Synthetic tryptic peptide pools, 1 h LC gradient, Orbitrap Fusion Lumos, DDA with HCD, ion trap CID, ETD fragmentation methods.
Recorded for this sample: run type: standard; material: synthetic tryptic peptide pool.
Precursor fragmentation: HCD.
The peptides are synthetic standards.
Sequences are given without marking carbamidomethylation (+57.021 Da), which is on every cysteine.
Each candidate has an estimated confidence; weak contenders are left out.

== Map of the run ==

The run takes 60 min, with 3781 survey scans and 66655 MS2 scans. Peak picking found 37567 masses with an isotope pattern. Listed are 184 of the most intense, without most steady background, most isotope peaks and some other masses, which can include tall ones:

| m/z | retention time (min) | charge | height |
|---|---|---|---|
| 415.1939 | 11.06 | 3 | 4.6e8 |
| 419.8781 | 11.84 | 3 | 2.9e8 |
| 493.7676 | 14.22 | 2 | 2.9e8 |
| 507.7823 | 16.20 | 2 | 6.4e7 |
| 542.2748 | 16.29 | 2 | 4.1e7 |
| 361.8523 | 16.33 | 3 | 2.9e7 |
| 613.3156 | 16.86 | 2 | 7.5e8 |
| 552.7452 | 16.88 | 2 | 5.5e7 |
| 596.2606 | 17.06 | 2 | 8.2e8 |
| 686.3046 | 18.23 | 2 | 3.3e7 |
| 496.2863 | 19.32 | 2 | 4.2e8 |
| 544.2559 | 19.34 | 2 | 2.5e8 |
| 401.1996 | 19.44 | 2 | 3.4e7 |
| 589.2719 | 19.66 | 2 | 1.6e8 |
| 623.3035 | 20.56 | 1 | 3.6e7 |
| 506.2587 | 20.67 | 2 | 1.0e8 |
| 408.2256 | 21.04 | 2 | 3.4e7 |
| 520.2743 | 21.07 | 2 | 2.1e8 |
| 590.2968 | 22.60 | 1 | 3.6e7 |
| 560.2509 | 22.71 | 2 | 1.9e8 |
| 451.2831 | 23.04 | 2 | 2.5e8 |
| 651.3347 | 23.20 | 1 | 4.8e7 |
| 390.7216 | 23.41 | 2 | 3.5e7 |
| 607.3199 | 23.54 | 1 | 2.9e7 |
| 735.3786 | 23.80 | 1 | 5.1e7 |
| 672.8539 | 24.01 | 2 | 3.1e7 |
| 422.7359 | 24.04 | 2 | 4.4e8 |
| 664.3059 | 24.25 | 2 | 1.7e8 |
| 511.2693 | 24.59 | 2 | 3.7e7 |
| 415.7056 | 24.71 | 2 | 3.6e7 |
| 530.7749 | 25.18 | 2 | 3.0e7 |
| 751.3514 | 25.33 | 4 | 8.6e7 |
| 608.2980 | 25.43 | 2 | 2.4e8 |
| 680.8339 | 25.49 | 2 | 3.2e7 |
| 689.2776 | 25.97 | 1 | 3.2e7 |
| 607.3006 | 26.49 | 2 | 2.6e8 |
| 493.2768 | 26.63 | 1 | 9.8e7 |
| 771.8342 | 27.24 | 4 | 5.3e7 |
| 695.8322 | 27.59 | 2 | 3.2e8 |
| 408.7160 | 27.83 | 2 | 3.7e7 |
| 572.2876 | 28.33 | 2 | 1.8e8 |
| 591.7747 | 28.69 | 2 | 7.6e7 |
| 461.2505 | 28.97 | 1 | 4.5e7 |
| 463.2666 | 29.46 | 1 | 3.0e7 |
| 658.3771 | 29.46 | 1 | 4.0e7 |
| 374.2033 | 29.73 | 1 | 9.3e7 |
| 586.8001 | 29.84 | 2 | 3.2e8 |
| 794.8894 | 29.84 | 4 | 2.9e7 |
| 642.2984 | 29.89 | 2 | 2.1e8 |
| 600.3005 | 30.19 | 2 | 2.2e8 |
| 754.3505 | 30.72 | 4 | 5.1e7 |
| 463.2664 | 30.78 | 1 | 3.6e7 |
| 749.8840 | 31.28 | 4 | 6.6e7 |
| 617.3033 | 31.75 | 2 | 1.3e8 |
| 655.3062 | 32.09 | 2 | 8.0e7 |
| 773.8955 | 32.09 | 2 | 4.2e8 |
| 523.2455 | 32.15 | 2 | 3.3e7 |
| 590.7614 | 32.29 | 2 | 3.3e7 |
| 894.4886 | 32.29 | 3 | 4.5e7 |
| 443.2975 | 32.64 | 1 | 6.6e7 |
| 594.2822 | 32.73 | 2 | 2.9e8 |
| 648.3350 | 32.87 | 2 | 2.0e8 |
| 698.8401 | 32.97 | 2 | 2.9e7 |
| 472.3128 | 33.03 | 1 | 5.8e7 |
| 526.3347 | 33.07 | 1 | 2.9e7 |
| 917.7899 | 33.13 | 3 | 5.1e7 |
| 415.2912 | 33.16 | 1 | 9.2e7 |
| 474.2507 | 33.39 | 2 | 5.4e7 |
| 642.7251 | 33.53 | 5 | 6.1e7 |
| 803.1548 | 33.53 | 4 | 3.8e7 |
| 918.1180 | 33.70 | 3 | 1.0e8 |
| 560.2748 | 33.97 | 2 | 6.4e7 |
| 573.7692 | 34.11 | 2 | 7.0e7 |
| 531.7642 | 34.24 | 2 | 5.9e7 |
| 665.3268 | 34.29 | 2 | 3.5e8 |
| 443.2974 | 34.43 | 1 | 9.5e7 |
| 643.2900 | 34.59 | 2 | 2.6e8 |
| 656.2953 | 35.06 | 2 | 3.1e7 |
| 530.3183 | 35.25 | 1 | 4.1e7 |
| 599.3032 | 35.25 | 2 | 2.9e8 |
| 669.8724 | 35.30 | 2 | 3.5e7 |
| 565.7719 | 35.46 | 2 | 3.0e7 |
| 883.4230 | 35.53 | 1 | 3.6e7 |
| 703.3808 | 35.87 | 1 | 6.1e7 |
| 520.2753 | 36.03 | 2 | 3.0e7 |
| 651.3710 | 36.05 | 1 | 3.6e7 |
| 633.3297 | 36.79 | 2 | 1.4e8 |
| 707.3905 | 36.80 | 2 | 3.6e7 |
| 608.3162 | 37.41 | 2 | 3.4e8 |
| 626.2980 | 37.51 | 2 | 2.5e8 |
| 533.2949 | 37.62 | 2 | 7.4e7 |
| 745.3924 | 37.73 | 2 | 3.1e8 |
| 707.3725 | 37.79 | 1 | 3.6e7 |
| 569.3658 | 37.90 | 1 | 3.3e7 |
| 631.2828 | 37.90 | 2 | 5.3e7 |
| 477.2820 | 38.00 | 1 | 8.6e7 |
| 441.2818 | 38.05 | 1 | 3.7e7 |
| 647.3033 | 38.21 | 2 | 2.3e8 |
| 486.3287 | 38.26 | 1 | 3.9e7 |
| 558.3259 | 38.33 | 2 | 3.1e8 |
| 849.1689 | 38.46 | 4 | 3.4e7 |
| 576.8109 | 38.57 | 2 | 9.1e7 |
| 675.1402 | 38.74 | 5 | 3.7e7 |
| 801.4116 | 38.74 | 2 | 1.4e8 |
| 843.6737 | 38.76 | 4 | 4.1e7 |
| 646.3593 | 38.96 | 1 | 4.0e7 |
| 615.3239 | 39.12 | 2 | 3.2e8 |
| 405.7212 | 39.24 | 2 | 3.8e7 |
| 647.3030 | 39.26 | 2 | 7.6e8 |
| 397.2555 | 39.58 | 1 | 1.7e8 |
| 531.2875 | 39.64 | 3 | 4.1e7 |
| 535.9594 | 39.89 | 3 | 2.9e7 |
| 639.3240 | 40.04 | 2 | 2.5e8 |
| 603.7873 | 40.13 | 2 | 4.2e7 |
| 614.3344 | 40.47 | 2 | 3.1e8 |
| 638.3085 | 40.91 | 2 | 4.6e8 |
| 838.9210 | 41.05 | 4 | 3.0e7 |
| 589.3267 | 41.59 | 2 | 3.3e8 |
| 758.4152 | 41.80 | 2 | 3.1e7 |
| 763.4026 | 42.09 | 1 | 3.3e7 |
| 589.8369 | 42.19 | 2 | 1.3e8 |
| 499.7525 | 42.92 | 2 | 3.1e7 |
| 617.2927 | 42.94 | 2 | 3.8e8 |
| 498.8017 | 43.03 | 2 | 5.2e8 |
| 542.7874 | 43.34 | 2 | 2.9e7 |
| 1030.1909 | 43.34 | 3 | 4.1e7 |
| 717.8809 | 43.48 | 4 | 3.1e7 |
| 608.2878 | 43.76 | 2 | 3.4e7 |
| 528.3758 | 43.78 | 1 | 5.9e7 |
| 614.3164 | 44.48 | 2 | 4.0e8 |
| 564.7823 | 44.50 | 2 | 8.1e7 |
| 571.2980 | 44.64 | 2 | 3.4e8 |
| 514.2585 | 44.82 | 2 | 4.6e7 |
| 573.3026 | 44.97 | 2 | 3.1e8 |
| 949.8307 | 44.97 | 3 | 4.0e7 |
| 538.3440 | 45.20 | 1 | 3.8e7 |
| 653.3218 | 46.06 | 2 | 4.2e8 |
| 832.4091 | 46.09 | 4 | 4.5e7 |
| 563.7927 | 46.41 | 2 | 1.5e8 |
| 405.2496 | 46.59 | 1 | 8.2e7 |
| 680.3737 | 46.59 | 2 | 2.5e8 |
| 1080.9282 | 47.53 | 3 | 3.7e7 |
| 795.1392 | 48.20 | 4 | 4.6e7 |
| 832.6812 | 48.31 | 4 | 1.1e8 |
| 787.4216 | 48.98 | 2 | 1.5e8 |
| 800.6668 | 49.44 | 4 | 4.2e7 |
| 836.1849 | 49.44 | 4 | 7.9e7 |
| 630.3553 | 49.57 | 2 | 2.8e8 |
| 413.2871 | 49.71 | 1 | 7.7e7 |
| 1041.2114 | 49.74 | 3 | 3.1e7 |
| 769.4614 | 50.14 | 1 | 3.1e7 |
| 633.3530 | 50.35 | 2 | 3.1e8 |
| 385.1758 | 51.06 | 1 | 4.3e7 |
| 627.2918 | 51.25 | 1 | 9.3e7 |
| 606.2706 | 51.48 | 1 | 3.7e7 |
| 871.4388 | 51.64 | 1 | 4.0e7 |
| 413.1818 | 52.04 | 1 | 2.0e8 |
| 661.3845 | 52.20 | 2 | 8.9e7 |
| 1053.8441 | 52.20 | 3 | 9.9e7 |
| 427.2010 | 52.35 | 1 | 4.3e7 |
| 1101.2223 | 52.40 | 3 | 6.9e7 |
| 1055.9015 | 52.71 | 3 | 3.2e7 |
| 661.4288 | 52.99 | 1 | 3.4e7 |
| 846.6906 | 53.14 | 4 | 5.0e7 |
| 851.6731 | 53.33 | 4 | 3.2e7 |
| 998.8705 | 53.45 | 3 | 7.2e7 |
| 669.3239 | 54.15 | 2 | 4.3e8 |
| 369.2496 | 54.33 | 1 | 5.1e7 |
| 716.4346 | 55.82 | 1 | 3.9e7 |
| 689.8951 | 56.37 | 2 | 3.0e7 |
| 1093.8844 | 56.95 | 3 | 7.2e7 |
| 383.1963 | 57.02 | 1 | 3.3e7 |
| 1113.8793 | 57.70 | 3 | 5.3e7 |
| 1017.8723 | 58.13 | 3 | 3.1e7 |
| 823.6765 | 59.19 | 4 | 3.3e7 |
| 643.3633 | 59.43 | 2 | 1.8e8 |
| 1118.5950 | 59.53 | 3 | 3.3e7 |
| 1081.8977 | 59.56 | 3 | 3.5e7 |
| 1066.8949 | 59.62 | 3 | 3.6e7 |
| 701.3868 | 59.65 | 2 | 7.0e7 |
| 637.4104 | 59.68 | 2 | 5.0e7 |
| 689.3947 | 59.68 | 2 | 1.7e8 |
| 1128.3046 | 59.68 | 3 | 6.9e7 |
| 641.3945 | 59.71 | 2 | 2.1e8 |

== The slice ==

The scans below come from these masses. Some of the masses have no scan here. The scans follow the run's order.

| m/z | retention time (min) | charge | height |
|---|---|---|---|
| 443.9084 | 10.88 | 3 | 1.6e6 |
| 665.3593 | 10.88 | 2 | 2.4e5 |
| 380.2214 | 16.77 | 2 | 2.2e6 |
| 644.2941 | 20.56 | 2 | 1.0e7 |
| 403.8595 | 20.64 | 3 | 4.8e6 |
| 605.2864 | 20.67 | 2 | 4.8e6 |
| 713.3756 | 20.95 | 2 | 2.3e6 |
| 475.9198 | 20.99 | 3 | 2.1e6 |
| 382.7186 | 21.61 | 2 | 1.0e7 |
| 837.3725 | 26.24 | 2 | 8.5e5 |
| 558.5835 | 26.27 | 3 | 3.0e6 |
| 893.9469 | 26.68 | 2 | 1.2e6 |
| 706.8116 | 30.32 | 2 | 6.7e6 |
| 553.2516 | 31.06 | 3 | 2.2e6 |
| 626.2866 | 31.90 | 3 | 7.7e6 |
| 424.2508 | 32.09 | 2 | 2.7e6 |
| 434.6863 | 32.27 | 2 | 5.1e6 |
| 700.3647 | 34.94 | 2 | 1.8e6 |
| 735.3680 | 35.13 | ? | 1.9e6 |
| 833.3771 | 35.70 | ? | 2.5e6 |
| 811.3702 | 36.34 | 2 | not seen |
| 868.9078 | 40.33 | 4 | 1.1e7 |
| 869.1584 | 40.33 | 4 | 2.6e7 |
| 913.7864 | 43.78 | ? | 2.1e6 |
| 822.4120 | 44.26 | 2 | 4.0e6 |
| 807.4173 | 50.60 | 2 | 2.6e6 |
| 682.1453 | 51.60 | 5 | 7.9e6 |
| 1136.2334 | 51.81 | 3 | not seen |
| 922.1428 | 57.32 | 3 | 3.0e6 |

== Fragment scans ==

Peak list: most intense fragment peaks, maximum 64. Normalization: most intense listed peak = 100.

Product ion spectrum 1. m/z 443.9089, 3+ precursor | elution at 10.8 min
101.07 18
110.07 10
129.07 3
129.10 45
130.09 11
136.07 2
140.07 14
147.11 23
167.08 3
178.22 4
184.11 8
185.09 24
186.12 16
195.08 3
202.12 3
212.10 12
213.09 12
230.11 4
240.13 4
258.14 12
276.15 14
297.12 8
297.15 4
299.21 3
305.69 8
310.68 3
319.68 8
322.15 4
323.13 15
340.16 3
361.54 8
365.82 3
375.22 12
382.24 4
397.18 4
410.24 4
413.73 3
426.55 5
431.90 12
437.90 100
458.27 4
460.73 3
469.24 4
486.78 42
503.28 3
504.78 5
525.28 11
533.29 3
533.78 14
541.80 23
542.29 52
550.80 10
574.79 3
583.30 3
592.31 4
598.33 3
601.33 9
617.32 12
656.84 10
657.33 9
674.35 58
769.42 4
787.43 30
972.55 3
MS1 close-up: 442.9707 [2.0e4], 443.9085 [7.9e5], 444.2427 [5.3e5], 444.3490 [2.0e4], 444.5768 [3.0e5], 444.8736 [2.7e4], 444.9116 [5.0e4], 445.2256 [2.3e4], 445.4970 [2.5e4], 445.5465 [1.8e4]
Candidate: QTQGKIGNQVEK
Conf.: 99%
What each peak is: 101.07 [a1+] | 129.10 [y1-H2O+] | 130.09 [y1-NH3+] | 147.11 [y1+] | 186.12 [GK internal] | 202.12 [a2+] | 212.10 [b2-H2O+] | 213.09 [b2-NH3+] | 230.11 [b2+] | 258.14 [y2-H2O+] | 276.15 [y2+] | 299.21 [GKI internal] | 319.68 [b6-H2O++] | 340.16 [b3-H2O+] | 375.22 [y3+] | 397.18 [b4-H2O+] | 437.90 [precursor-H2O+++] | 458.27 [y8++] | 469.24 [b9-H2O++] | 486.78 [y9++] | 503.28 [y4+] | 525.28 [b5-H2O+] | 541.80 [y10-H2O++] | 542.29 [y10-NH3++] | 550.80 [y10++] | 583.30 [b11-H2O++] | 592.31 [b11++] | 601.33 [y11++] | 617.32 [y5+] | 657.33 [y6-NH3+] | 674.35 [y6+] | 769.42 [y7-H2O+] | 787.43 [y7+] | 972.55 [y9+]

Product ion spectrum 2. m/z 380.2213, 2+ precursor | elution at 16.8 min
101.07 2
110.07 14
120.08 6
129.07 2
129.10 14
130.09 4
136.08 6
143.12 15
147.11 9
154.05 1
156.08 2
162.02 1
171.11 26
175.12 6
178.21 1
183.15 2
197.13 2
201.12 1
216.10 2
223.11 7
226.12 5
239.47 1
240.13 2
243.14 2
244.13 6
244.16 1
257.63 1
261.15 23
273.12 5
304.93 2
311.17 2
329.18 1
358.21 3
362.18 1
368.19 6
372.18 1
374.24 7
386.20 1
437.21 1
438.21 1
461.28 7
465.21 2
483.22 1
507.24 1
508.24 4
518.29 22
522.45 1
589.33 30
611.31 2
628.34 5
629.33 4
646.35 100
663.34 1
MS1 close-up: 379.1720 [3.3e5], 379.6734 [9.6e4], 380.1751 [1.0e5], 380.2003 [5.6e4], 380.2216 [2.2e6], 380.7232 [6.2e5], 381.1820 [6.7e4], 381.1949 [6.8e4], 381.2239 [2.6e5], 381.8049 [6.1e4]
Candidate: LGAGSLNK
Conf.: 99%
What each peak is: 101.07 [GA-CO internal] | 129.07 [GA internal] | 129.10 [y1-H2O+] | 130.09 [y1-NH3+] | 143.12 [a2+] | 147.11 [y1+] | 171.11 [b2+] | 201.12 [SL internal] | 216.10 [AGS internal] | 243.14 [y2-H2O+] | 244.13 [y2-NH3+] | 261.15 [y2+] | 273.12 [GAGS internal] | 329.18 [AGSL internal] | 358.21 [a5+] | 368.19 [b5-H2O+] | 372.18 [GSLN internal] | 374.24 [y3+] | 386.20 [b5+] | 518.29 [y5+] | 589.33 [y6+] | 628.34 [y7-H2O+] | 629.33 [y7-NH3+] | 646.35 [y7+]

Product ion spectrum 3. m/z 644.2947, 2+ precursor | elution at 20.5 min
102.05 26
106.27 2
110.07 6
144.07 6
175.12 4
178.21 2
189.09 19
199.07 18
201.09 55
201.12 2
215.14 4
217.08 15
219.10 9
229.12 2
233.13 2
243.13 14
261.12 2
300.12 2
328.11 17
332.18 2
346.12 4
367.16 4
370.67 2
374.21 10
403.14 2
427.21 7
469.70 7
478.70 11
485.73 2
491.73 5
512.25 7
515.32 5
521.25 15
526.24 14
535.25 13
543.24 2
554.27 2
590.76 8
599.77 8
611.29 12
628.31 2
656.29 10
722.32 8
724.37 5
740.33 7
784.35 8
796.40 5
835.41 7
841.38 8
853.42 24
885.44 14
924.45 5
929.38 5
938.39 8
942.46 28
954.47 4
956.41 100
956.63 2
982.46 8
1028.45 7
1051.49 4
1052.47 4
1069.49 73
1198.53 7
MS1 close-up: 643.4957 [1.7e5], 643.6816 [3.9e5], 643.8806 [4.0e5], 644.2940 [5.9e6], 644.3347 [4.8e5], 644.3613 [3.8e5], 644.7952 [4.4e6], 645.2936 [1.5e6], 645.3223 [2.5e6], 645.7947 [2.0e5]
Candidate: DTEGPRQGDLEA
Conf.: 99%
What each peak is: 102.05 [E immonium] | 189.09 [a2+] | 199.07 [b2-H2O+] | 201.09 [y2-H2O+] | 201.12 [DL-CO internal] | 215.14 [LE-CO internal] | 217.08 [b2+] | 219.10 [y2+] | 229.12 [DL internal] | 243.13 [LE internal] | 328.11 [b3-H2O+] | 332.18 [y3+] | 346.12 [b3+] | 403.14 [b4+] | 469.70 [b9-H2O++] | 478.70 [b9++] | 526.24 [b10-H2O++] | 535.25 [b10++] | 554.27 [PRQGD internal] | 590.76 [b11-H2O++] | 599.77 [b11++] | 628.31 [a6+] | 656.29 [b6+] | 784.35 [b7+] | 841.38 [b8+] | 885.44 [y8+] | 924.45 [y9-H2O+] | 938.39 [b9-H2O+] | 942.46 [y9+] | 956.41 [b9+] | 1052.47 [b10-NH3+] | 1069.49 [b10+] | 1198.53 [b11+]

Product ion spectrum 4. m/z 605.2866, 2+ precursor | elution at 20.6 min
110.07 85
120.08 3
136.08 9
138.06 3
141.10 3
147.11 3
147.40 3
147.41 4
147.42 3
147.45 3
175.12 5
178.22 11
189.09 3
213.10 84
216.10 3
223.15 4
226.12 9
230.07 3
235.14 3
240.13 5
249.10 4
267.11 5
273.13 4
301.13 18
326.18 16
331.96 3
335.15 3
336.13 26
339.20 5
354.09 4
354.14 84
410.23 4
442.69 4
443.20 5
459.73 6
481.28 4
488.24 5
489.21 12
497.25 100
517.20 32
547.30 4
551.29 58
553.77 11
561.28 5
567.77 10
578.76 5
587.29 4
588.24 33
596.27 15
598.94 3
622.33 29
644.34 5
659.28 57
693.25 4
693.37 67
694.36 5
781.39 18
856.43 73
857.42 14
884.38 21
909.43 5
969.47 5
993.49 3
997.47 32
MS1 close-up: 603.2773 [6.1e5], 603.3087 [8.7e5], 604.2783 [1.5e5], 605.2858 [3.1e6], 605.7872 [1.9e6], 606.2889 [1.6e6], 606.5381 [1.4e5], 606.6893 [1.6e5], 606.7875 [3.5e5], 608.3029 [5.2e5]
Candidate: SEHYAAPQLHG
Conf.: 99%
What each peak is: 110.07 [H immonium] | 136.08 [Y immonium] | 189.09 [a2+] | 213.10 [y2+] | 226.12 [PQ internal] | 240.13 [AAP internal] | 249.10 [EH-H2O internal] | 267.11 [EH internal] | 273.13 [HY-CO internal] | 301.13 [HY internal] | 326.18 [y3+] | 336.13 [b3-H2O+] | 339.20 [PQL internal] | 354.14 [b3+] | 410.23 [APQL internal] | 442.69 [b8++] | 443.20 [HYAA internal] | 489.21 [a4+] | 497.25 [y9++] | 517.20 [b4+] | 551.29 [y5+] | 567.77 [b10++] | 588.24 [b5+] | 596.27 [precursor-H2O++] | 622.33 [y6+] | 659.28 [b6+] | 693.37 [y7+] | 694.36 [y7+ isotope] | 856.43 [y8+] | 857.42 [y8+ isotope] | 884.38 [b8+] | 969.47 [a9+] | 993.49 [y9+] | 997.47 [b9+]

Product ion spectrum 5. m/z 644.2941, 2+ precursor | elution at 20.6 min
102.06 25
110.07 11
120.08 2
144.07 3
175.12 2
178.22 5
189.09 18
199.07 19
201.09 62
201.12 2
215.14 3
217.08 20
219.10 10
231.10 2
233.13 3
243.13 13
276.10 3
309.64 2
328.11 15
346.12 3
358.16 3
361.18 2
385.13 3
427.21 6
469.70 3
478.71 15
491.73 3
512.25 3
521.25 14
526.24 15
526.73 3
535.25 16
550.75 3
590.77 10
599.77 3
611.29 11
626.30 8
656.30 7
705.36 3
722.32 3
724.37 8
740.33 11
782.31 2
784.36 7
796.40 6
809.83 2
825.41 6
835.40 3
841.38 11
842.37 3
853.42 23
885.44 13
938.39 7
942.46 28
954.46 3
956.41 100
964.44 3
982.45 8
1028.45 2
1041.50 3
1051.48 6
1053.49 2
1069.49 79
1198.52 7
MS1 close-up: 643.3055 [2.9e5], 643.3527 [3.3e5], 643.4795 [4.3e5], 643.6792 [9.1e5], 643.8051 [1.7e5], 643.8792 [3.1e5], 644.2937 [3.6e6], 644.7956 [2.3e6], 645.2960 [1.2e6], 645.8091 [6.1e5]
The same precursor as scan 3 and at about the same time. Recurring here: scan 3's b9++, b10+, b10++, b11+, b11++, y2+, y8+ and y9+.
Candidate: DTEGPRQGDLEA
Conf.: 99%
What each peak is: 102.06 [E immonium] | 189.09 [a2+] | 199.07 [b2-H2O+] | 201.09 [y2-H2O+] | 215.14 [LE-CO internal] | 217.08 [b2+] | 219.10 [y2+] | 231.10 [TE internal] | 243.13 [LE internal] | 328.11 [b3-H2O+] | 346.12 [b3+] | 358.16 [DLE internal] | 385.13 [b4-H2O+] | 469.70 [b9-H2O++] | 478.71 [b9++] | 526.24 [b10-H2O++] | 526.73 [b10-NH3++] | 535.25 [b10++] | 590.77 [b11-H2O++] | 599.77 [b11++] | 656.30 [b6+] | 784.36 [b7+] | 841.38 [b8+] | 842.37 [b8+ isotope] | 885.44 [y8+] | 938.39 [b9-H2O+] | 942.46 [y9+] | 956.41 [b9+] | 1041.50 [a10+] | 1051.48 [b10-H2O+] | 1053.49 [y10-H2O+] | 1069.49 [b10+] | 1198.52 [b11+]

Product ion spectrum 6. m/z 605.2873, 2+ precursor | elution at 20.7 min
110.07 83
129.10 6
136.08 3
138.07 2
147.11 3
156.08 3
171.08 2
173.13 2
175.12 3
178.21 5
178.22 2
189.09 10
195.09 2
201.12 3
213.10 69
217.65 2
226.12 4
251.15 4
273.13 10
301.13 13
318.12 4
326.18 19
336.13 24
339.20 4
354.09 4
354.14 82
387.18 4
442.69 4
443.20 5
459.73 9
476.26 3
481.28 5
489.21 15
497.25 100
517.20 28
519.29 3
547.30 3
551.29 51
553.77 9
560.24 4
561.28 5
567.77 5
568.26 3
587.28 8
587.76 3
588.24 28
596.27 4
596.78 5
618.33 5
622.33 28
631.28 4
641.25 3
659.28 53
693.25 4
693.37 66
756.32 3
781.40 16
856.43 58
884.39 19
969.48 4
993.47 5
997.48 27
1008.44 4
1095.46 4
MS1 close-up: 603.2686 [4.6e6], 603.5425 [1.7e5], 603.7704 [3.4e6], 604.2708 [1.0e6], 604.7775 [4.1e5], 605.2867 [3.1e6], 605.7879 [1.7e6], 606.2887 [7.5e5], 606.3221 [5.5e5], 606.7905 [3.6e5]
The same precursor as scan 4 and at about the same time. Shared peaks include scan 4's b10++, y2+, y3+, y5+, y6+, y7+, y8+ and y9++.
Candidate: SEHYAAPQLHG
Conf.: 99%
What each peak is: 110.07 [H immonium] | 136.08 [Y immonium] | 189.09 [a2+] | 195.09 [y2-H2O+] | 213.10 [y2+] | 226.12 [PQ internal] | 251.15 [LH internal] | 273.13 [HY-CO internal] | 301.13 [HY internal] | 326.18 [y3+] | 336.13 [b3-H2O+] | 339.20 [PQL internal] | 354.14 [b3+] | 442.69 [b8++] | 443.20 [HYAA internal] | 476.26 [PQLH internal] | 489.21 [a4+] | 497.25 [y9++] | 517.20 [b4+] | 551.29 [y5+] | 560.24 [a5+] | 567.77 [b10++] | 568.26 [b10++ isotope] | 588.24 [b5+] | 596.27 [precursor-H2O++] | 596.78 [precursor-NH3++] | 622.33 [y6+] | 631.28 [a6+] | 659.28 [b6+] | 693.37 [y7+] | 756.32 [b7+] | 856.43 [y8+] | 884.39 [b8+] | 969.48 [a9+] | 997.48 [b9+]

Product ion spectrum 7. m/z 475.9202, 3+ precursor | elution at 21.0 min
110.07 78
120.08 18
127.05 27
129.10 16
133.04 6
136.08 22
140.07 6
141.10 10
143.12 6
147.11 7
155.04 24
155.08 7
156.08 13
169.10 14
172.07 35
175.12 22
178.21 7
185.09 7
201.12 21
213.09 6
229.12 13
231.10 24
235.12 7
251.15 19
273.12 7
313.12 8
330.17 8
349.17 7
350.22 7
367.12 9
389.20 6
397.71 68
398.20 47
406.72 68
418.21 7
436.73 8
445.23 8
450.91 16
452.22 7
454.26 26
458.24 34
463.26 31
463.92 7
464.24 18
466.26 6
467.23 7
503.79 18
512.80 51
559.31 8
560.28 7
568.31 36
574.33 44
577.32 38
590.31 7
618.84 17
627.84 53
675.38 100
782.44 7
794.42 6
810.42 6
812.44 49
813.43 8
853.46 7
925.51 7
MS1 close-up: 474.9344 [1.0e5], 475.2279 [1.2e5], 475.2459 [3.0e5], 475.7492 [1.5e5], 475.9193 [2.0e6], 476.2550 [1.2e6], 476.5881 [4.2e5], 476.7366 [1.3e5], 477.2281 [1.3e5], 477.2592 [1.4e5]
Candidate: GNTEVIHTGTLQR
Conf.: 99%
What each peak is: 110.07 [H immonium] | 155.04 [b2-NH3+] | 172.07 [b2+] | 175.12 [y1+] | 201.12 [EV-CO internal] | 213.09 [TE-H2O internal] | 229.12 [EV internal] | 231.10 [TE internal] | 251.15 [IH internal] | 273.12 [b3+] | 330.17 [TEV internal] | 350.22 [VIH internal] | 397.71 [y7-H2O++] | 406.72 [y7++] | 454.26 [y8-H2O++] | 463.26 [y8++] | 503.79 [y9-H2O++] | 512.80 [y9++] | 568.31 [y10-H2O++] | 574.33 [y5+] | 577.32 [y10++] | 618.84 [y11-H2O++] | 627.84 [y11++] | 675.38 [y6+] | 794.42 [y7-H2O+] | 812.44 [y7+] | 813.43 [y7+ isotope] | 925.51 [y8+]

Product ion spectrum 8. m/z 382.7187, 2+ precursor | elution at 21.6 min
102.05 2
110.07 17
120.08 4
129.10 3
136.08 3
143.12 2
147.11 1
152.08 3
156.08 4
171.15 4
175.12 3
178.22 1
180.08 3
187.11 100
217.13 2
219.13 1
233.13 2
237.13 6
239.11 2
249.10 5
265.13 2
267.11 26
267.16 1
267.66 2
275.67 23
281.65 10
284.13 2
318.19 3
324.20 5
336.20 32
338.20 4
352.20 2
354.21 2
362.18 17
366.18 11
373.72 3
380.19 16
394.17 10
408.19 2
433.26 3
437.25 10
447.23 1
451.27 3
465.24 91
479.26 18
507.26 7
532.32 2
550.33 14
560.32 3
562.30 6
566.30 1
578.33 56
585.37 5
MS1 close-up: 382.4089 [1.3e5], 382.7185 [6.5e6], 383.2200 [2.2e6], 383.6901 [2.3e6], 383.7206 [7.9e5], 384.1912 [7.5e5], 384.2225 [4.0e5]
Candidate: VVHELPA
Conf.: 99%
What each peak is: 102.05 [E immonium] | 110.07 [H immonium] | 171.15 [a2+] | 187.11 [y2+] | 233.13 [b4++] | 237.13 [VH internal] | 239.11 [HE-CO internal] | 249.10 [HE-H2O internal] | 267.11 [HE internal] | 318.19 [b3-H2O+] | 336.20 [b3+] | 338.20 [b6++] | 362.18 [HEL-H2O internal] | 366.18 [VHE internal] | 380.19 [HEL internal] | 437.25 [a4+] | 447.23 [b4-H2O+] | 465.24 [b4+] | 479.26 [VHEL internal] | 550.33 [a5+] | 560.32 [b5-H2O+] | 578.33 [b5+]

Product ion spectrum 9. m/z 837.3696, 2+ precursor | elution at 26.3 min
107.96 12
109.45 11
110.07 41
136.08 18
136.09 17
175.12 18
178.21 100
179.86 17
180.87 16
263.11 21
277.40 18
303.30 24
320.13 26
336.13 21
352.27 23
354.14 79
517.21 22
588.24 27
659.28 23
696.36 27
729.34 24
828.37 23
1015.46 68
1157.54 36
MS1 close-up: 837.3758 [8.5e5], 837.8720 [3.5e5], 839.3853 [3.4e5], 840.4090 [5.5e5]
Against scan 6, this peptide measures about 464.16 Da heavier. The peaks in common include scan 6's b3+, b4+, b5+ and b6+. Shifted by that mass, divided by the ion's charge: that scan's y5+ to 1015.46 (y9+ here), y7+ to 1157.54 (y11+ here), y9++ to 729.34 (y13++ here).
Candidate: SEHYAAPQLHGYGPM[Oxidation]
Conf.: 99%
What each peak is: 110.07 [H immonium] | 136.08 [Y immonium] | 263.11 [y2+] | 320.13 [y3+] | 336.13 [b3-H2O+] | 354.14 [b3+] | 517.21 [b4+] | 588.24 [b5+] | 659.28 [b6+] | 729.34 [y13++] | 828.37 [precursor-H2O++] | 1015.46 [y9+] | 1157.54 [y11+]

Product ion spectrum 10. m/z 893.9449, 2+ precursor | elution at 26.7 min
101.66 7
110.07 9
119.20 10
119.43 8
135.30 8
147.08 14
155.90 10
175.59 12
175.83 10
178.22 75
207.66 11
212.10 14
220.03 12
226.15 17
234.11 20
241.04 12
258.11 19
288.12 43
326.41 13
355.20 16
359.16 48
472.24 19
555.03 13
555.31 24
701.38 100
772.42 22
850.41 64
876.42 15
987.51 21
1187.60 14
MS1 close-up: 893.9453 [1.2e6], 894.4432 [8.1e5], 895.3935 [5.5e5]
Candidate: TGEALQAESQAPKELSQ
Conf.: 99%
What each peak is: 147.08 [y1+] | 226.15 [PK internal] | 234.11 [y2+] | 258.11 [GEA internal] | 288.12 [b3+] | 355.20 [PKE internal] | 359.16 [b4+] | 472.24 [b5+] | 555.31 [PKELS internal] | 701.38 [y6+] | 772.42 [y7+] | 987.51 [y9+]

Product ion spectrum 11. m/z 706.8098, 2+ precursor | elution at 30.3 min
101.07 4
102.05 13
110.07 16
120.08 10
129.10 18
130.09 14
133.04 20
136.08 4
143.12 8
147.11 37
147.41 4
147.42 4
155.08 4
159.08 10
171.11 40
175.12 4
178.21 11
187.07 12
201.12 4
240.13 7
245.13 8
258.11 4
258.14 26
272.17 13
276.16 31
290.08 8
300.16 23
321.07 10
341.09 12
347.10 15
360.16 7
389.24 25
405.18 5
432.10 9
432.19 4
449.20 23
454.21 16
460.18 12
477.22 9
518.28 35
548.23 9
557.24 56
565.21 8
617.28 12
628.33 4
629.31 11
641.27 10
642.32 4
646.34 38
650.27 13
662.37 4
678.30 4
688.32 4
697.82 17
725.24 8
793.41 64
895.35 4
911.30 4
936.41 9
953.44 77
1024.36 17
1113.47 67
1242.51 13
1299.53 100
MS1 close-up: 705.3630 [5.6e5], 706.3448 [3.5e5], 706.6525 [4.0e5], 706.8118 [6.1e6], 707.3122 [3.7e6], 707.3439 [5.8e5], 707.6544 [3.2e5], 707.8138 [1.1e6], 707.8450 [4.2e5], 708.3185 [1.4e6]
Candidate: IGECCFQEIEK
Conf.: 99%
What each peak is: 101.07 [Q immonium] | 102.05 [E immonium] | 120.08 [F immonium] | 129.10 [y1-H2O+] | 130.09 [y1-NH3+] | 133.04 [C(cam) immonium] | 143.12 [a2+] | 147.11 [y1+] | 159.08 [GE-CO internal] | 171.11 [b2+] | 187.07 [GE internal] | 258.11 [QE internal] | 258.14 [y2-H2O+] | 276.16 [y2+] | 290.08 [EC internal] | 300.16 [b3+] | 321.07 [CC internal] | 347.10 [GEC internal] | 389.24 [y3+] | 405.18 [FQE internal] | 432.19 [a4+] | 460.18 [b4+] | 477.22 [y7++] | 518.28 [y4+] | 548.23 [y8-H2O++] | 557.24 [y8++] | 565.21 [CFQE internal] | 628.33 [y5-H2O+] | 629.31 [y5-NH3+] | 641.27 [y10-H2O++] | 646.34 [y5+] | 650.27 [y10++] | 793.41 [y6+] | 895.35 [b7+] | 936.41 [y7-NH3+] | 953.44 [y7+] | 1113.47 [y8+] | 1242.51 [y9+] | 1299.53 [y10+]

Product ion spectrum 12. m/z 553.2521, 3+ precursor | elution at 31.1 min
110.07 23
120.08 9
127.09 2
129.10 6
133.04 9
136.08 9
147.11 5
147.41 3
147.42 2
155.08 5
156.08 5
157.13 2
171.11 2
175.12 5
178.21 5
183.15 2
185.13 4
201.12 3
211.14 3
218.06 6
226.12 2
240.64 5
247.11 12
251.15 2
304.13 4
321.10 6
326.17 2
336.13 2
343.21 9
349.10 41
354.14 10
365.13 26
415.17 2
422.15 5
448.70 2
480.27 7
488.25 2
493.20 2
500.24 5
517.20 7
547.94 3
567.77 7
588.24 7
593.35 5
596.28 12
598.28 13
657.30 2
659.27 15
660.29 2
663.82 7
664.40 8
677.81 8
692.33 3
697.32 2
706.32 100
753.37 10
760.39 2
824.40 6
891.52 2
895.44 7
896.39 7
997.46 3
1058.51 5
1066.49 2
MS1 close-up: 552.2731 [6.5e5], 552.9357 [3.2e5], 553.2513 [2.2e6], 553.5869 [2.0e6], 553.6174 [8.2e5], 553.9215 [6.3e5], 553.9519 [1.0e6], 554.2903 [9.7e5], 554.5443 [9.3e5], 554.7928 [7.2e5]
Against scan 9, this peptide measures about 15.99 Da lighter. Shared peaks include that scan's b3+, b4+, b5+ and b6+. Shifted by that mass: scan 9's y2+ to 247.11, y3+ to 304.13.
Candidate: SEHYAAPQLHGYGPM
Conf.: 99%
What each peak is: 110.07 [H immonium] | 127.09 [GP-CO internal] | 136.08 [Y immonium] | 155.08 [GP internal] | 226.12 [PQ internal] | 247.11 [y2+] | 251.15 [LH internal] | 304.13 [y3+] | 336.13 [b3-H2O+] | 354.14 [b3+] | 415.17 [HGYG internal] | 500.24 [y9++] | 517.20 [b4+] | 567.77 [b10++] | 588.24 [b5+] | 596.28 [b11++] | 659.27 [b6+] | 660.29 [b6+ isotope] | 677.81 [b12++] | 697.32 [b13-H2O++] | 706.32 [b13++] | 997.46 [b9+]

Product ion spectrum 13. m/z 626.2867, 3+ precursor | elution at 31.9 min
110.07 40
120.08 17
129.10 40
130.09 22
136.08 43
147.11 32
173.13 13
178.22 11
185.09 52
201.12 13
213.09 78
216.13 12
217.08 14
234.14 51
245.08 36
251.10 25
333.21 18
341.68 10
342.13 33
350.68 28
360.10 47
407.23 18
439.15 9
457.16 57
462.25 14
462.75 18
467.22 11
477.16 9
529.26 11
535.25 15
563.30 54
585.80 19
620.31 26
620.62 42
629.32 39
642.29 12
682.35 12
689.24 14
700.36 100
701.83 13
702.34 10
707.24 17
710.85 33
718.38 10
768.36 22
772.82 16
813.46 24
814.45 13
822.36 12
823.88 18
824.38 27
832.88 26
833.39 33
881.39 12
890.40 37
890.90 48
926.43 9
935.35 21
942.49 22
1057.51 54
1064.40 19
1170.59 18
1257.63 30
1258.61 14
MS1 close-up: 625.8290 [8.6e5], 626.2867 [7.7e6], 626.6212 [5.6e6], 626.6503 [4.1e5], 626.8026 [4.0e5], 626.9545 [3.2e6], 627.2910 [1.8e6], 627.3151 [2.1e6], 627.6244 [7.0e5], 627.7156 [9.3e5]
Candidate: PDEDYSLDEIHTEVSK
Conf.: 99%
What each peak is: 110.07 [H immonium] | 129.10 [y1-H2O+] | 130.09 [y1-NH3+] | 136.08 [Y immonium] | 147.11 [y1+] | 173.13 [SL-CO internal] | 185.09 [a2+] | 201.12 [SL internal] | 213.09 [b2+] | 216.13 [y2-H2O+] | 217.08 [DE-CO internal] | 234.14 [y2+] | 245.08 [DE internal] | 251.10 [YS internal] | 333.21 [y3+] | 341.68 [y6-H2O++] | 342.13 [b3+] | 350.68 [y6++] | 360.10 [DED internal] | 407.23 [y7++] | 439.15 [b4-H2O+] | 457.16 [b4+] | 462.25 [y4+] | 462.75 [y8-H2O++] | 467.22 [HTEV internal] | 529.26 [y9++] | 563.30 [y5+] | 585.80 [y10++] | 620.31 [y11-H2O++] | 620.62 [precursor-NH3+++] | 629.32 [y11++] | 682.35 [y6-H2O+] | 689.24 [b6-H2O+] | 700.36 [y6+] | 702.34 [y12-NH3++] | 707.24 [b6+] | 710.85 [y12++] | 768.36 [y13++] | 772.82 [b13++] | 822.36 [b14++] | 823.88 [y14-H2O++] | 824.38 [y14-NH3++] | 832.88 [y14++] | 833.39 [y14++ isotope] | 881.39 [y15-H2O++] | 890.40 [y15++] | 890.90 [y15++ isotope] | 935.35 [b8+] | 942.49 [y8+] | 1057.51 [y9+] | 1064.40 [b9+] | 1170.59 [y10+] | 1257.63 [y11+]

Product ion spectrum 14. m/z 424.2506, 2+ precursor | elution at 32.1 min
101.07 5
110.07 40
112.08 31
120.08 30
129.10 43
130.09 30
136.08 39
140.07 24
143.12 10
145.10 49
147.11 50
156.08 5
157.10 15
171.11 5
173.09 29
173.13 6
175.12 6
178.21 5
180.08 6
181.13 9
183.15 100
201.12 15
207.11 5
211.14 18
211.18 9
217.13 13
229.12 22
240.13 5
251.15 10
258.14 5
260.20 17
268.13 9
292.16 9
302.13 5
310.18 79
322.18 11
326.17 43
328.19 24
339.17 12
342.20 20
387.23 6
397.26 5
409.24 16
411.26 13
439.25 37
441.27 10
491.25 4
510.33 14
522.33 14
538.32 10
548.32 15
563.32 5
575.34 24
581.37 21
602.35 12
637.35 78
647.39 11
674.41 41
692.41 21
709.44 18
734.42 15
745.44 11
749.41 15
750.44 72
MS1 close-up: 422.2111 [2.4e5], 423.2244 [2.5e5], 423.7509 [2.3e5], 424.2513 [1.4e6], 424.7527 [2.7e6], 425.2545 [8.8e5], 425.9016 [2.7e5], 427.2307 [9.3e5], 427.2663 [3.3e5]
Candidate: PIDLVYK
Conf.: 99%
What each peak is: 129.10 [y1-H2O+] | 130.09 [y1-NH3+] | 136.08 [Y immonium] | 147.11 [y1+] | 183.15 [a2+] | 201.12 [ID-CO internal] | 211.14 [b2+] | 229.12 [ID internal] | 292.16 [y2-H2O+] | 310.18 [y2+] | 326.17 [b3+] | 328.19 [DLV internal] | 342.20 [IDL internal] | 409.24 [y3+] | 411.26 [a4+] | 439.25 [b4+] | 441.27 [IDLV internal] | 491.25 [DLVY internal] | 510.33 [a5+] | 522.33 [y4+] | 538.32 [b5+] | 637.35 [y5+] | 750.44 [y6+]

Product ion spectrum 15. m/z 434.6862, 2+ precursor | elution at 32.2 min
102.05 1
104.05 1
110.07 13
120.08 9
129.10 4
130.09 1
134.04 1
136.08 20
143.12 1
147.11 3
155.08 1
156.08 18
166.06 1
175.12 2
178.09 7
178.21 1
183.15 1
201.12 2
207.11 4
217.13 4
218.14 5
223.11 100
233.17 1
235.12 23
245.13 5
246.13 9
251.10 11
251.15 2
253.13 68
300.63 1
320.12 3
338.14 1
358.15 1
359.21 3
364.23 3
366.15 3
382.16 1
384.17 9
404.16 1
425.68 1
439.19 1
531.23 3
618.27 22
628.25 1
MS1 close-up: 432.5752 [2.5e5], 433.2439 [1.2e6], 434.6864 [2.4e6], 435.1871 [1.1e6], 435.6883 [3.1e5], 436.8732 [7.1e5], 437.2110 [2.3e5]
Candidate: SYSFMPH
Conf.: 99%
What each peak is: 104.05 [M immonium] | 110.07 [H immonium] | 120.08 [F immonium] | 136.08 [Y immonium] | 156.08 [y1+] | 223.11 [a2+] | 235.12 [y2-H2O+] | 251.10 [b2+] | 253.13 [y2+] | 300.63 [y5-H2O++] | 320.12 [b3-H2O+] | 338.14 [b3+] | 366.15 [y3-H2O+] | 382.16 [y6-H2O++] | 384.17 [y3+] | 425.68 [precursor-H2O++] | 531.23 [y4+] | 618.27 [y5+]

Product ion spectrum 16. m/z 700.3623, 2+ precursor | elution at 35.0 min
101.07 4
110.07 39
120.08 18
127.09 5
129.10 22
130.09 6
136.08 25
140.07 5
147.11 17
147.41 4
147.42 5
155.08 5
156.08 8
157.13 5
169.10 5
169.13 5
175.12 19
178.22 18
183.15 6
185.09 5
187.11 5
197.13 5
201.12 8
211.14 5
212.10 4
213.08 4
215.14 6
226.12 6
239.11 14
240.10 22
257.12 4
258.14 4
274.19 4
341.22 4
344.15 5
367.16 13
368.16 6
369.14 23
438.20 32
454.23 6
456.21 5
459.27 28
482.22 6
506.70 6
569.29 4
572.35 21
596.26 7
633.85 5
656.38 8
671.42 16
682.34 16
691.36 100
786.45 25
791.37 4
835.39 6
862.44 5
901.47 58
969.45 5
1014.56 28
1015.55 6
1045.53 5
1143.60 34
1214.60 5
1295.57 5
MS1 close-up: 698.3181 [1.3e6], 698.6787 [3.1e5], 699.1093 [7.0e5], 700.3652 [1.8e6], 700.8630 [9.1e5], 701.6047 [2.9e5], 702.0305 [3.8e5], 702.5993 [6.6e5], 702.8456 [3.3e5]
Candidate: QQEIDDVIGQVR
Conf.: 99%
What each peak is: 101.07 [a1+] | 175.12 [y1+] | 239.11 [b2-H2O+] | 240.10 [b2-NH3+] | 257.12 [b2+] | 274.19 [y2+] | 344.15 [IDD internal] | 368.16 [b3-H2O+] | 369.14 [b3-NH3+] | 459.27 [y4+] | 482.22 [b4-NH3+] | 572.35 [y5+] | 596.26 [b5-H2O+] | 671.42 [y6+] | 691.36 [precursor-H2O++] | 786.45 [y7+] | 901.47 [y8+] | 1014.56 [y9+] | 1143.60 [y10+]

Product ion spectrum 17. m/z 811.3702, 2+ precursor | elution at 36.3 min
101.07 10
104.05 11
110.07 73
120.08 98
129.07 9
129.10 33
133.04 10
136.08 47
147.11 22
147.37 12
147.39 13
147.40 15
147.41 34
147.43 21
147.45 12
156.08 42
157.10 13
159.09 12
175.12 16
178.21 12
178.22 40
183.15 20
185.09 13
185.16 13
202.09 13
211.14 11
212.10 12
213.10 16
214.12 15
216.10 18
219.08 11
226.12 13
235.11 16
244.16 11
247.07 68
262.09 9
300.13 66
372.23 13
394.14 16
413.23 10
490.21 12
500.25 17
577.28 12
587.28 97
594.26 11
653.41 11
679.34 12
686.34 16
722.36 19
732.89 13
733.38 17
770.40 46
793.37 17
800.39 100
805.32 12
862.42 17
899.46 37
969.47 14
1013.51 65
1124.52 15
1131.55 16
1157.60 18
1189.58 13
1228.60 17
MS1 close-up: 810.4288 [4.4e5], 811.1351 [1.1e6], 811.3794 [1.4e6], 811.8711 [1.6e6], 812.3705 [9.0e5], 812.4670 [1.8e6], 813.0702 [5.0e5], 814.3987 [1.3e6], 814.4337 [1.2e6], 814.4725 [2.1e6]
Candidate: MDFSQNVNVSSLSGH
Conf.: 99%
What each peak is: 101.07 [Q immonium] | 104.05 [M immonium] | 110.07 [H immonium] | 120.08 [F immonium] | 156.08 [y1+] | 213.10 [y2+] | 214.12 [NV internal] | 216.10 [SQ internal] | 219.08 [a2+] | 235.11 [FS internal] | 247.07 [b2+] | 300.13 [y3+] | 394.14 [b3+] | 413.23 [y4+] | 500.25 [y5+] | 587.28 [y6+] | 679.34 [y13-H2O++] | 686.34 [y7+] | 800.39 [y8+] | 805.32 [b7-NH3+] | 899.46 [y9+] | 1013.51 [y10+] | 1124.52 [y11-NH3+] | 1228.60 [y12+]

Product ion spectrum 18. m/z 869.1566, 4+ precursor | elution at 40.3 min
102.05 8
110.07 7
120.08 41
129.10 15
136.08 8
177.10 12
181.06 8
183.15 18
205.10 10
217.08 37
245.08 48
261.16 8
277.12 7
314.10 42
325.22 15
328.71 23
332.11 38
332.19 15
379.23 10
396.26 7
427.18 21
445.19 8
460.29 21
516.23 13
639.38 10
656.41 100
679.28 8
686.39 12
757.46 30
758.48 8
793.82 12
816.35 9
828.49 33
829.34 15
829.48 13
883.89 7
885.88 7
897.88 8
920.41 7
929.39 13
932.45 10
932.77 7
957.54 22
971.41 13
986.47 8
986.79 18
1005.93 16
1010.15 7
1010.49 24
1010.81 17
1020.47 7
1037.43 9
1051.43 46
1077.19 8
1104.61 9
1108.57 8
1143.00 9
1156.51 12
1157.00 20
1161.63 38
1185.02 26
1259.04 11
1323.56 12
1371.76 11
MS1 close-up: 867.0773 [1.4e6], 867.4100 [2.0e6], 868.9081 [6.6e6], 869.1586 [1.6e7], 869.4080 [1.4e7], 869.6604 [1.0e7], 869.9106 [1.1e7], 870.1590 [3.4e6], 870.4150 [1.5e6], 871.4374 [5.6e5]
Candidate: DESLAYIYHCQNHYFCPIGFEATPVKANK isolated at M+1
Conf.: 90%
What each peak is: 102.05 [E immonium] | 110.07 [H immonium] | 120.08 [F immonium] | 129.10 [y1-H2O+] | 136.08 [Y immonium] | 177.10 [GF-CO internal] | 205.10 [GF internal] | 217.08 [a2+] | 245.08 [b2+] | 261.16 [y2+] | 277.12 [FE internal] | 314.10 [b3-H2O+] | 325.22 [PVK internal] | 328.71 [y6++] | 332.11 [b3+] | 332.19 [y3+] | 379.23 [y7++] | 396.26 [PVKA internal] | 427.18 [b4-H2O+] | 445.19 [b4+] | 460.29 [y4+] | 516.23 [b5+] | 639.38 [y6-NH3+] | 656.41 [y6+] | 686.39 [y13++] | 757.46 [y7+] | 816.35 [b13++] | 828.49 [y8+] | 897.88 [b14++] | 957.54 [y9+] | 971.41 [b15++] | 986.47 [y24+++] | 986.79 [y24+++ isotope] | 1010.15 [y25+++] | 1010.49 [y25+++ isotope] | 1010.81 [y25+++ 2nd isotope] | 1051.43 [b16++] | 1104.61 [y10+] | 1156.51 [b18++] | 1157.00 [b18++ isotope] | 1161.63 [y11+] | 1185.02 [b19++] | 1371.76 [y13+]

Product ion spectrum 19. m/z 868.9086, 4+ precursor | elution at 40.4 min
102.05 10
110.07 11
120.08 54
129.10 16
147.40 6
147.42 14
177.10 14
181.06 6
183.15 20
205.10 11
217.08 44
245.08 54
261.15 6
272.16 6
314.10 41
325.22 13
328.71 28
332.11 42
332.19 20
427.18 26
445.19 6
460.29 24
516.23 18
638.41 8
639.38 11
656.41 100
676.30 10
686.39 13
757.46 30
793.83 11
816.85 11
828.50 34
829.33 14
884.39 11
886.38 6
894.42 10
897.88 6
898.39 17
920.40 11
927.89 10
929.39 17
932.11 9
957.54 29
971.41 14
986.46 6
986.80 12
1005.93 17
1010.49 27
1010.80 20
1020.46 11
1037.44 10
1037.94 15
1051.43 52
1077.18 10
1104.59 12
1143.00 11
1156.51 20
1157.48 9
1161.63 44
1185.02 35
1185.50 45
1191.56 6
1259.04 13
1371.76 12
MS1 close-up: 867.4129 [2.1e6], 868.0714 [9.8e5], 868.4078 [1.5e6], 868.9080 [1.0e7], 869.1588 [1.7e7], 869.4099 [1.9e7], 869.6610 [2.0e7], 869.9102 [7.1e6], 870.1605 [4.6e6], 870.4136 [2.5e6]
Candidate: DESLAYIYHCQNHYFCPIGFEATPVKANK
Conf.: 99%
What each peak is: 102.05 [E immonium] | 110.07 [H immonium] | 120.08 [F immonium] | 129.10 [y1-H2O+] | 177.10 [GF-CO internal] | 205.10 [GF internal] | 217.08 [a2+] | 245.08 [b2+] | 261.15 [y2+] | 272.16 [SLA internal] | 314.10 [b3-H2O+] | 325.22 [PVK internal] | 328.71 [y6++] | 332.11 [b3+] | 332.19 [y3+] | 427.18 [b4-H2O+] | 445.19 [b4+] | 460.29 [y4+] | 516.23 [b5+] | 639.38 [y6-NH3+] | 656.41 [y6+] | 686.39 [y13++] | 757.46 [y7+] | 828.50 [y8+] | 894.42 [y22+++] | 897.88 [b14++] | 932.11 [y23+++] | 957.54 [y9+] | 971.41 [b15++] | 986.46 [y24+++] | 986.80 [y24+++ isotope] | 1051.43 [b16++] | 1104.59 [y10+] | 1156.51 [b18++] | 1161.63 [y11+] | 1185.02 [b19++] | 1185.50 [b19++ isotope] | 1371.76 [y13+]

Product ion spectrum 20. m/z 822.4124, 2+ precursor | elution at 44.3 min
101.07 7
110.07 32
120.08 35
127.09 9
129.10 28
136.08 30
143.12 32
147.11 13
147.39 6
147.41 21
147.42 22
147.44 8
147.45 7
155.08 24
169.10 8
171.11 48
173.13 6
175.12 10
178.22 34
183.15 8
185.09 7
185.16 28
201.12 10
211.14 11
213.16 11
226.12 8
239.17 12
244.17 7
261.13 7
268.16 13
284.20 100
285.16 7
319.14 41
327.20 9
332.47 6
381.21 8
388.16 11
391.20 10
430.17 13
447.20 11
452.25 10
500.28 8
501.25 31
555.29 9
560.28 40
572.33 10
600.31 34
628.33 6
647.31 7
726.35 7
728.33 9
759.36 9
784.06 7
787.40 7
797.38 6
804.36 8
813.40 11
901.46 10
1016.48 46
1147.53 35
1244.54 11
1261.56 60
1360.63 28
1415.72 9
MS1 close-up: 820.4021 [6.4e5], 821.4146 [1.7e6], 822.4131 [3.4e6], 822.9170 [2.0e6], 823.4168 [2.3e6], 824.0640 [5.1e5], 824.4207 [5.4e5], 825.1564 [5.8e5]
Candidate: GILVNMDNNIIQHY
Conf.: 99%
What each peak is: 101.07 [Q immonium] | 110.07 [H immonium] | 136.08 [Y immonium] | 143.12 [a2+] | 171.11 [b2+] | 185.16 [LV-CO internal] | 213.16 [LV internal] | 284.20 [b3+] | 319.14 [y2+] | 327.20 [LVN internal] | 430.17 [y3-NH3+] | 447.20 [y3+] | 560.28 [y4+] | 628.33 [b6+] | 726.35 [b7-NH3+] | 787.40 [y6+] | 813.40 [precursor-H2O++] | 901.46 [y7+] | 1016.48 [y8+] | 1147.53 [y9+] | 1244.54 [y10-NH3+] | 1261.56 [y10+] | 1360.63 [y11+]

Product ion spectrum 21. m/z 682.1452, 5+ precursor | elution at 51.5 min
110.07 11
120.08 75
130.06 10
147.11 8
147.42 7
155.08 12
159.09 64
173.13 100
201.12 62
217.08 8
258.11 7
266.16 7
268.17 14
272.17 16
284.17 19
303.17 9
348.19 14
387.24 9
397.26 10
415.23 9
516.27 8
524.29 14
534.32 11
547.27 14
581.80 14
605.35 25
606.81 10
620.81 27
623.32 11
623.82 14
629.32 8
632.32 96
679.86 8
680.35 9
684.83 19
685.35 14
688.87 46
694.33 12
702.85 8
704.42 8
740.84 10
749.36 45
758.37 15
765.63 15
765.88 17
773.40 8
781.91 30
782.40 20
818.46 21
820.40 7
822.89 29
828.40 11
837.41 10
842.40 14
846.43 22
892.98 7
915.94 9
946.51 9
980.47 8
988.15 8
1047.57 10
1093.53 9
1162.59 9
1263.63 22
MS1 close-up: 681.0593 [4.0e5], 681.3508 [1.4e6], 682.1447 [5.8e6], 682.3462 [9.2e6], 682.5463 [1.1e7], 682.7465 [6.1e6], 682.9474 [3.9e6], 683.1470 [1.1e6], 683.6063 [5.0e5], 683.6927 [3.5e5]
Candidate: SIFPGLFEIHQGNFQEWITDTQNVAHLHK
Conf.: 99%
What each peak is: 110.07 [H immonium] | 120.08 [F immonium] | 147.11 [y1+] | 155.08 [PG internal] | 159.09 [W immonium] | 173.13 [a2+] | 201.12 [b2+] | 217.08 [TD internal] | 258.11 [QE internal] | 266.16 [y2-H2O+] | 268.17 [PGL internal] | 284.17 [y2+] | 348.19 [b3+] | 397.26 [y3+] | 415.23 [IFPG internal] | 524.29 [y9++] | 534.32 [y4+] | 581.80 [y10++] | 605.35 [y5+] | 623.32 [y11-H2O++] | 623.82 [y11-NH3++] | 632.32 [y11++] | 679.86 [y12-H2O++] | 680.35 [y12-NH3++] | 688.87 [y12++] | 694.33 [y17+++] | 704.42 [y6+] | 773.40 [y13-NH3++] | 781.91 [y13++] | 782.40 [y13++ isotope] | 818.46 [y7+] | 837.41 [y14-H2O++] | 846.43 [y14++] | 946.51 [y8+] | 988.15 [y25+++] | 1047.57 [y9+] | 1162.59 [y10+] | 1263.63 [y11+]

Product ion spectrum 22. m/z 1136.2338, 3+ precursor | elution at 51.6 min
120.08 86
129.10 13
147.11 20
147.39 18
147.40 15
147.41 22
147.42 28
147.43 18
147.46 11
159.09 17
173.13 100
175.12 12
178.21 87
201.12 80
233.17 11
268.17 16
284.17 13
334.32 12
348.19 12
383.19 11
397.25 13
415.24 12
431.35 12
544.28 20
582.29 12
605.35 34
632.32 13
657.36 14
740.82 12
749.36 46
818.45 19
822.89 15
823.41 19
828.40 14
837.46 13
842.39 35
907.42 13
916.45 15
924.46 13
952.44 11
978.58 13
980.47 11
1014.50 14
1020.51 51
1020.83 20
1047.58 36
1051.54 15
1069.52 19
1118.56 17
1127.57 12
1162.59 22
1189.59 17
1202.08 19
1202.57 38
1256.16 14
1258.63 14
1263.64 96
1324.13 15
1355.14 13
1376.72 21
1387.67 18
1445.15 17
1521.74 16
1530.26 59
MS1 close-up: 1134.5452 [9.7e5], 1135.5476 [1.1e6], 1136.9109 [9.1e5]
The same neutral mass as scan 21, in a different charge state and at about the same time. Recurring here: that scan's y1+, y2+, y3+, y5+, y7+, y10+, y11+ and y11++.
Candidate: SIFPGLFEIHQGNFQEWITDTQNVAHLHK
Conf.: 99%
What each peak is: 120.08 [F immonium] | 129.10 [y1-H2O+] | 147.11 [y1+] | 159.09 [W immonium] | 173.13 [a2+] | 201.12 [b2+] | 268.17 [PGL internal] | 284.17 [y2+] | 348.19 [b3+] | 397.25 [y3+] | 415.24 [IFPG internal] | 544.28 [PGLFE internal] | 605.35 [y5+] | 632.32 [y11++] | 657.36 [PGLFEI internal] | 818.45 [y7+] | 1020.51 [y26+++] | 1020.83 [y26+++ isotope] | 1069.52 [y18++] | 1162.59 [y10+] | 1202.08 [y20++] | 1202.57 [y20++ isotope] | 1258.63 [y21++] | 1263.64 [y11+] | 1376.72 [y12+] | 1387.67 [y23-H2O++] | 1521.74 [y26-NH3++] | 1530.26 [y26++]

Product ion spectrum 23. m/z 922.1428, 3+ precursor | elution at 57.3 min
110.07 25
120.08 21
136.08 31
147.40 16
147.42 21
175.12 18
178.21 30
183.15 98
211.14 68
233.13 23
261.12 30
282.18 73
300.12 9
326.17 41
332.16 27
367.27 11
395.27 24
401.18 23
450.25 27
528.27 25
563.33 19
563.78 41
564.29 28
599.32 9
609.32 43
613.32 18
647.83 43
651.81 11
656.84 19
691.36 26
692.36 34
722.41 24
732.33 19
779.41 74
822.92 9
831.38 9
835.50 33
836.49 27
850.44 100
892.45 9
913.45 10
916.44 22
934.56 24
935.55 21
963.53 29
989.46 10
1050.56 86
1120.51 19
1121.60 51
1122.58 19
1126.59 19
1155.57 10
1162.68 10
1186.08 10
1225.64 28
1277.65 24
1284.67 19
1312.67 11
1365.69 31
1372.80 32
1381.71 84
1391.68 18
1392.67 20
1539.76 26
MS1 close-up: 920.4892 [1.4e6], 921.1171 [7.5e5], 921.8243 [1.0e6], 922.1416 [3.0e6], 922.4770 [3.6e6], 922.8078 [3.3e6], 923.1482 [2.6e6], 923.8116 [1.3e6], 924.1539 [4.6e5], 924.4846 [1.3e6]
Candidate: PLALSYLCHAVSAPYASLASELFQR
Conf.: 99%
What each peak is: 110.07 [H immonium] | 120.08 [F immonium] | 136.08 [Y immonium] | 175.12 [y1+] | 183.15 [a2+] | 211.14 [b2+] | 233.13 [PY-CO internal] | 261.12 [PY internal] | 282.18 [b3+] | 332.16 [APY internal] | 367.27 [a4+] | 395.27 [b4+] | 450.25 [y3+] | 528.27 [b9++] | 563.33 [y4+] | 563.78 [b10++] | 564.29 [b10++ isotope] | 613.32 [b11++] | 647.83 [b12-H2O++] | 656.84 [b12++] | 691.36 [y12++] | 692.36 [y5+] | 779.41 [y6+] | 850.44 [y7+] | 892.45 [b17-H2O++] | 963.53 [y8+] | 1050.56 [y9+] | 1121.60 [y10+] | 1126.59 [b10+] | 1225.64 [b11+] | 1277.65 [y23++] | 1284.67 [y11+] | 1312.67 [b12+] | 1365.69 [b13-H2O+] | 1381.71 [y12+] | 1539.76 [y14+]

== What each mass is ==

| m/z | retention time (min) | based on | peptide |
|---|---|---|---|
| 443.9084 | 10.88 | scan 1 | QTQGKIGNQVEK |
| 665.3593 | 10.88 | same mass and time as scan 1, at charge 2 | QTQGKIGNQVEK |
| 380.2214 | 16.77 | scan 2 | LGAGSLNK |
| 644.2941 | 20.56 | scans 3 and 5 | DTEGPRQGDLEA |
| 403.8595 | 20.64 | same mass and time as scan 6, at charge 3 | SEHYAAPQLHG |
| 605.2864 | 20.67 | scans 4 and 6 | SEHYAAPQLHG |
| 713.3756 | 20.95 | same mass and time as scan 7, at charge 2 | GNTEVIHTGTLQR |
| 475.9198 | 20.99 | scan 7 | GNTEVIHTGTLQR |
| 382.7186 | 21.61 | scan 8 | VVHELPA |
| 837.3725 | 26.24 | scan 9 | SEHYAAPQLHGYGPM[Oxidation] |
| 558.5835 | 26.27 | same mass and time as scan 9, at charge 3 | SEHYAAPQLHGYGPM[Oxidation] |
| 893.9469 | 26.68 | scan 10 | TGEALQAESQAPKELSQ |
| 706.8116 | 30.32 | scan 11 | IGECCFQEIEK |
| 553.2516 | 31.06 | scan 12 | SEHYAAPQLHGYGPM |
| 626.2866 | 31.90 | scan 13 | PDEDYSLDEIHTEVSK |
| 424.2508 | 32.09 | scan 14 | PIDLVYK |
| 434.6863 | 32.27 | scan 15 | SYSFMPH |
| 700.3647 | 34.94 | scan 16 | QQEIDDVIGQVR |
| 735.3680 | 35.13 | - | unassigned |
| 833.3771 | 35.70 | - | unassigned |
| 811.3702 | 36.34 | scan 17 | MDFSQNVNVSSLSGH |
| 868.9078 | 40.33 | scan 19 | DESLAYIYHCQNHYFCPIGFEATPVKANK |
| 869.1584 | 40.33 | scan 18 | DESLAYIYHCQNHYFCPIGFEATPVKANK isolated at M+1 |
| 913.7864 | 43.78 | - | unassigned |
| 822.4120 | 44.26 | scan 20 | GILVNMDNNIIQHY |
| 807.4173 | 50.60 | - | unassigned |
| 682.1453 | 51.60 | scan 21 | SIFPGLFEIHQGNFQEWITDTQNVAHLHK |
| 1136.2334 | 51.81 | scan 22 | SIFPGLFEIHQGNFQEWITDTQNVAHLHK |
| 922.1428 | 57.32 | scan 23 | PLALSYLCHAVSAPYASLASELFQR |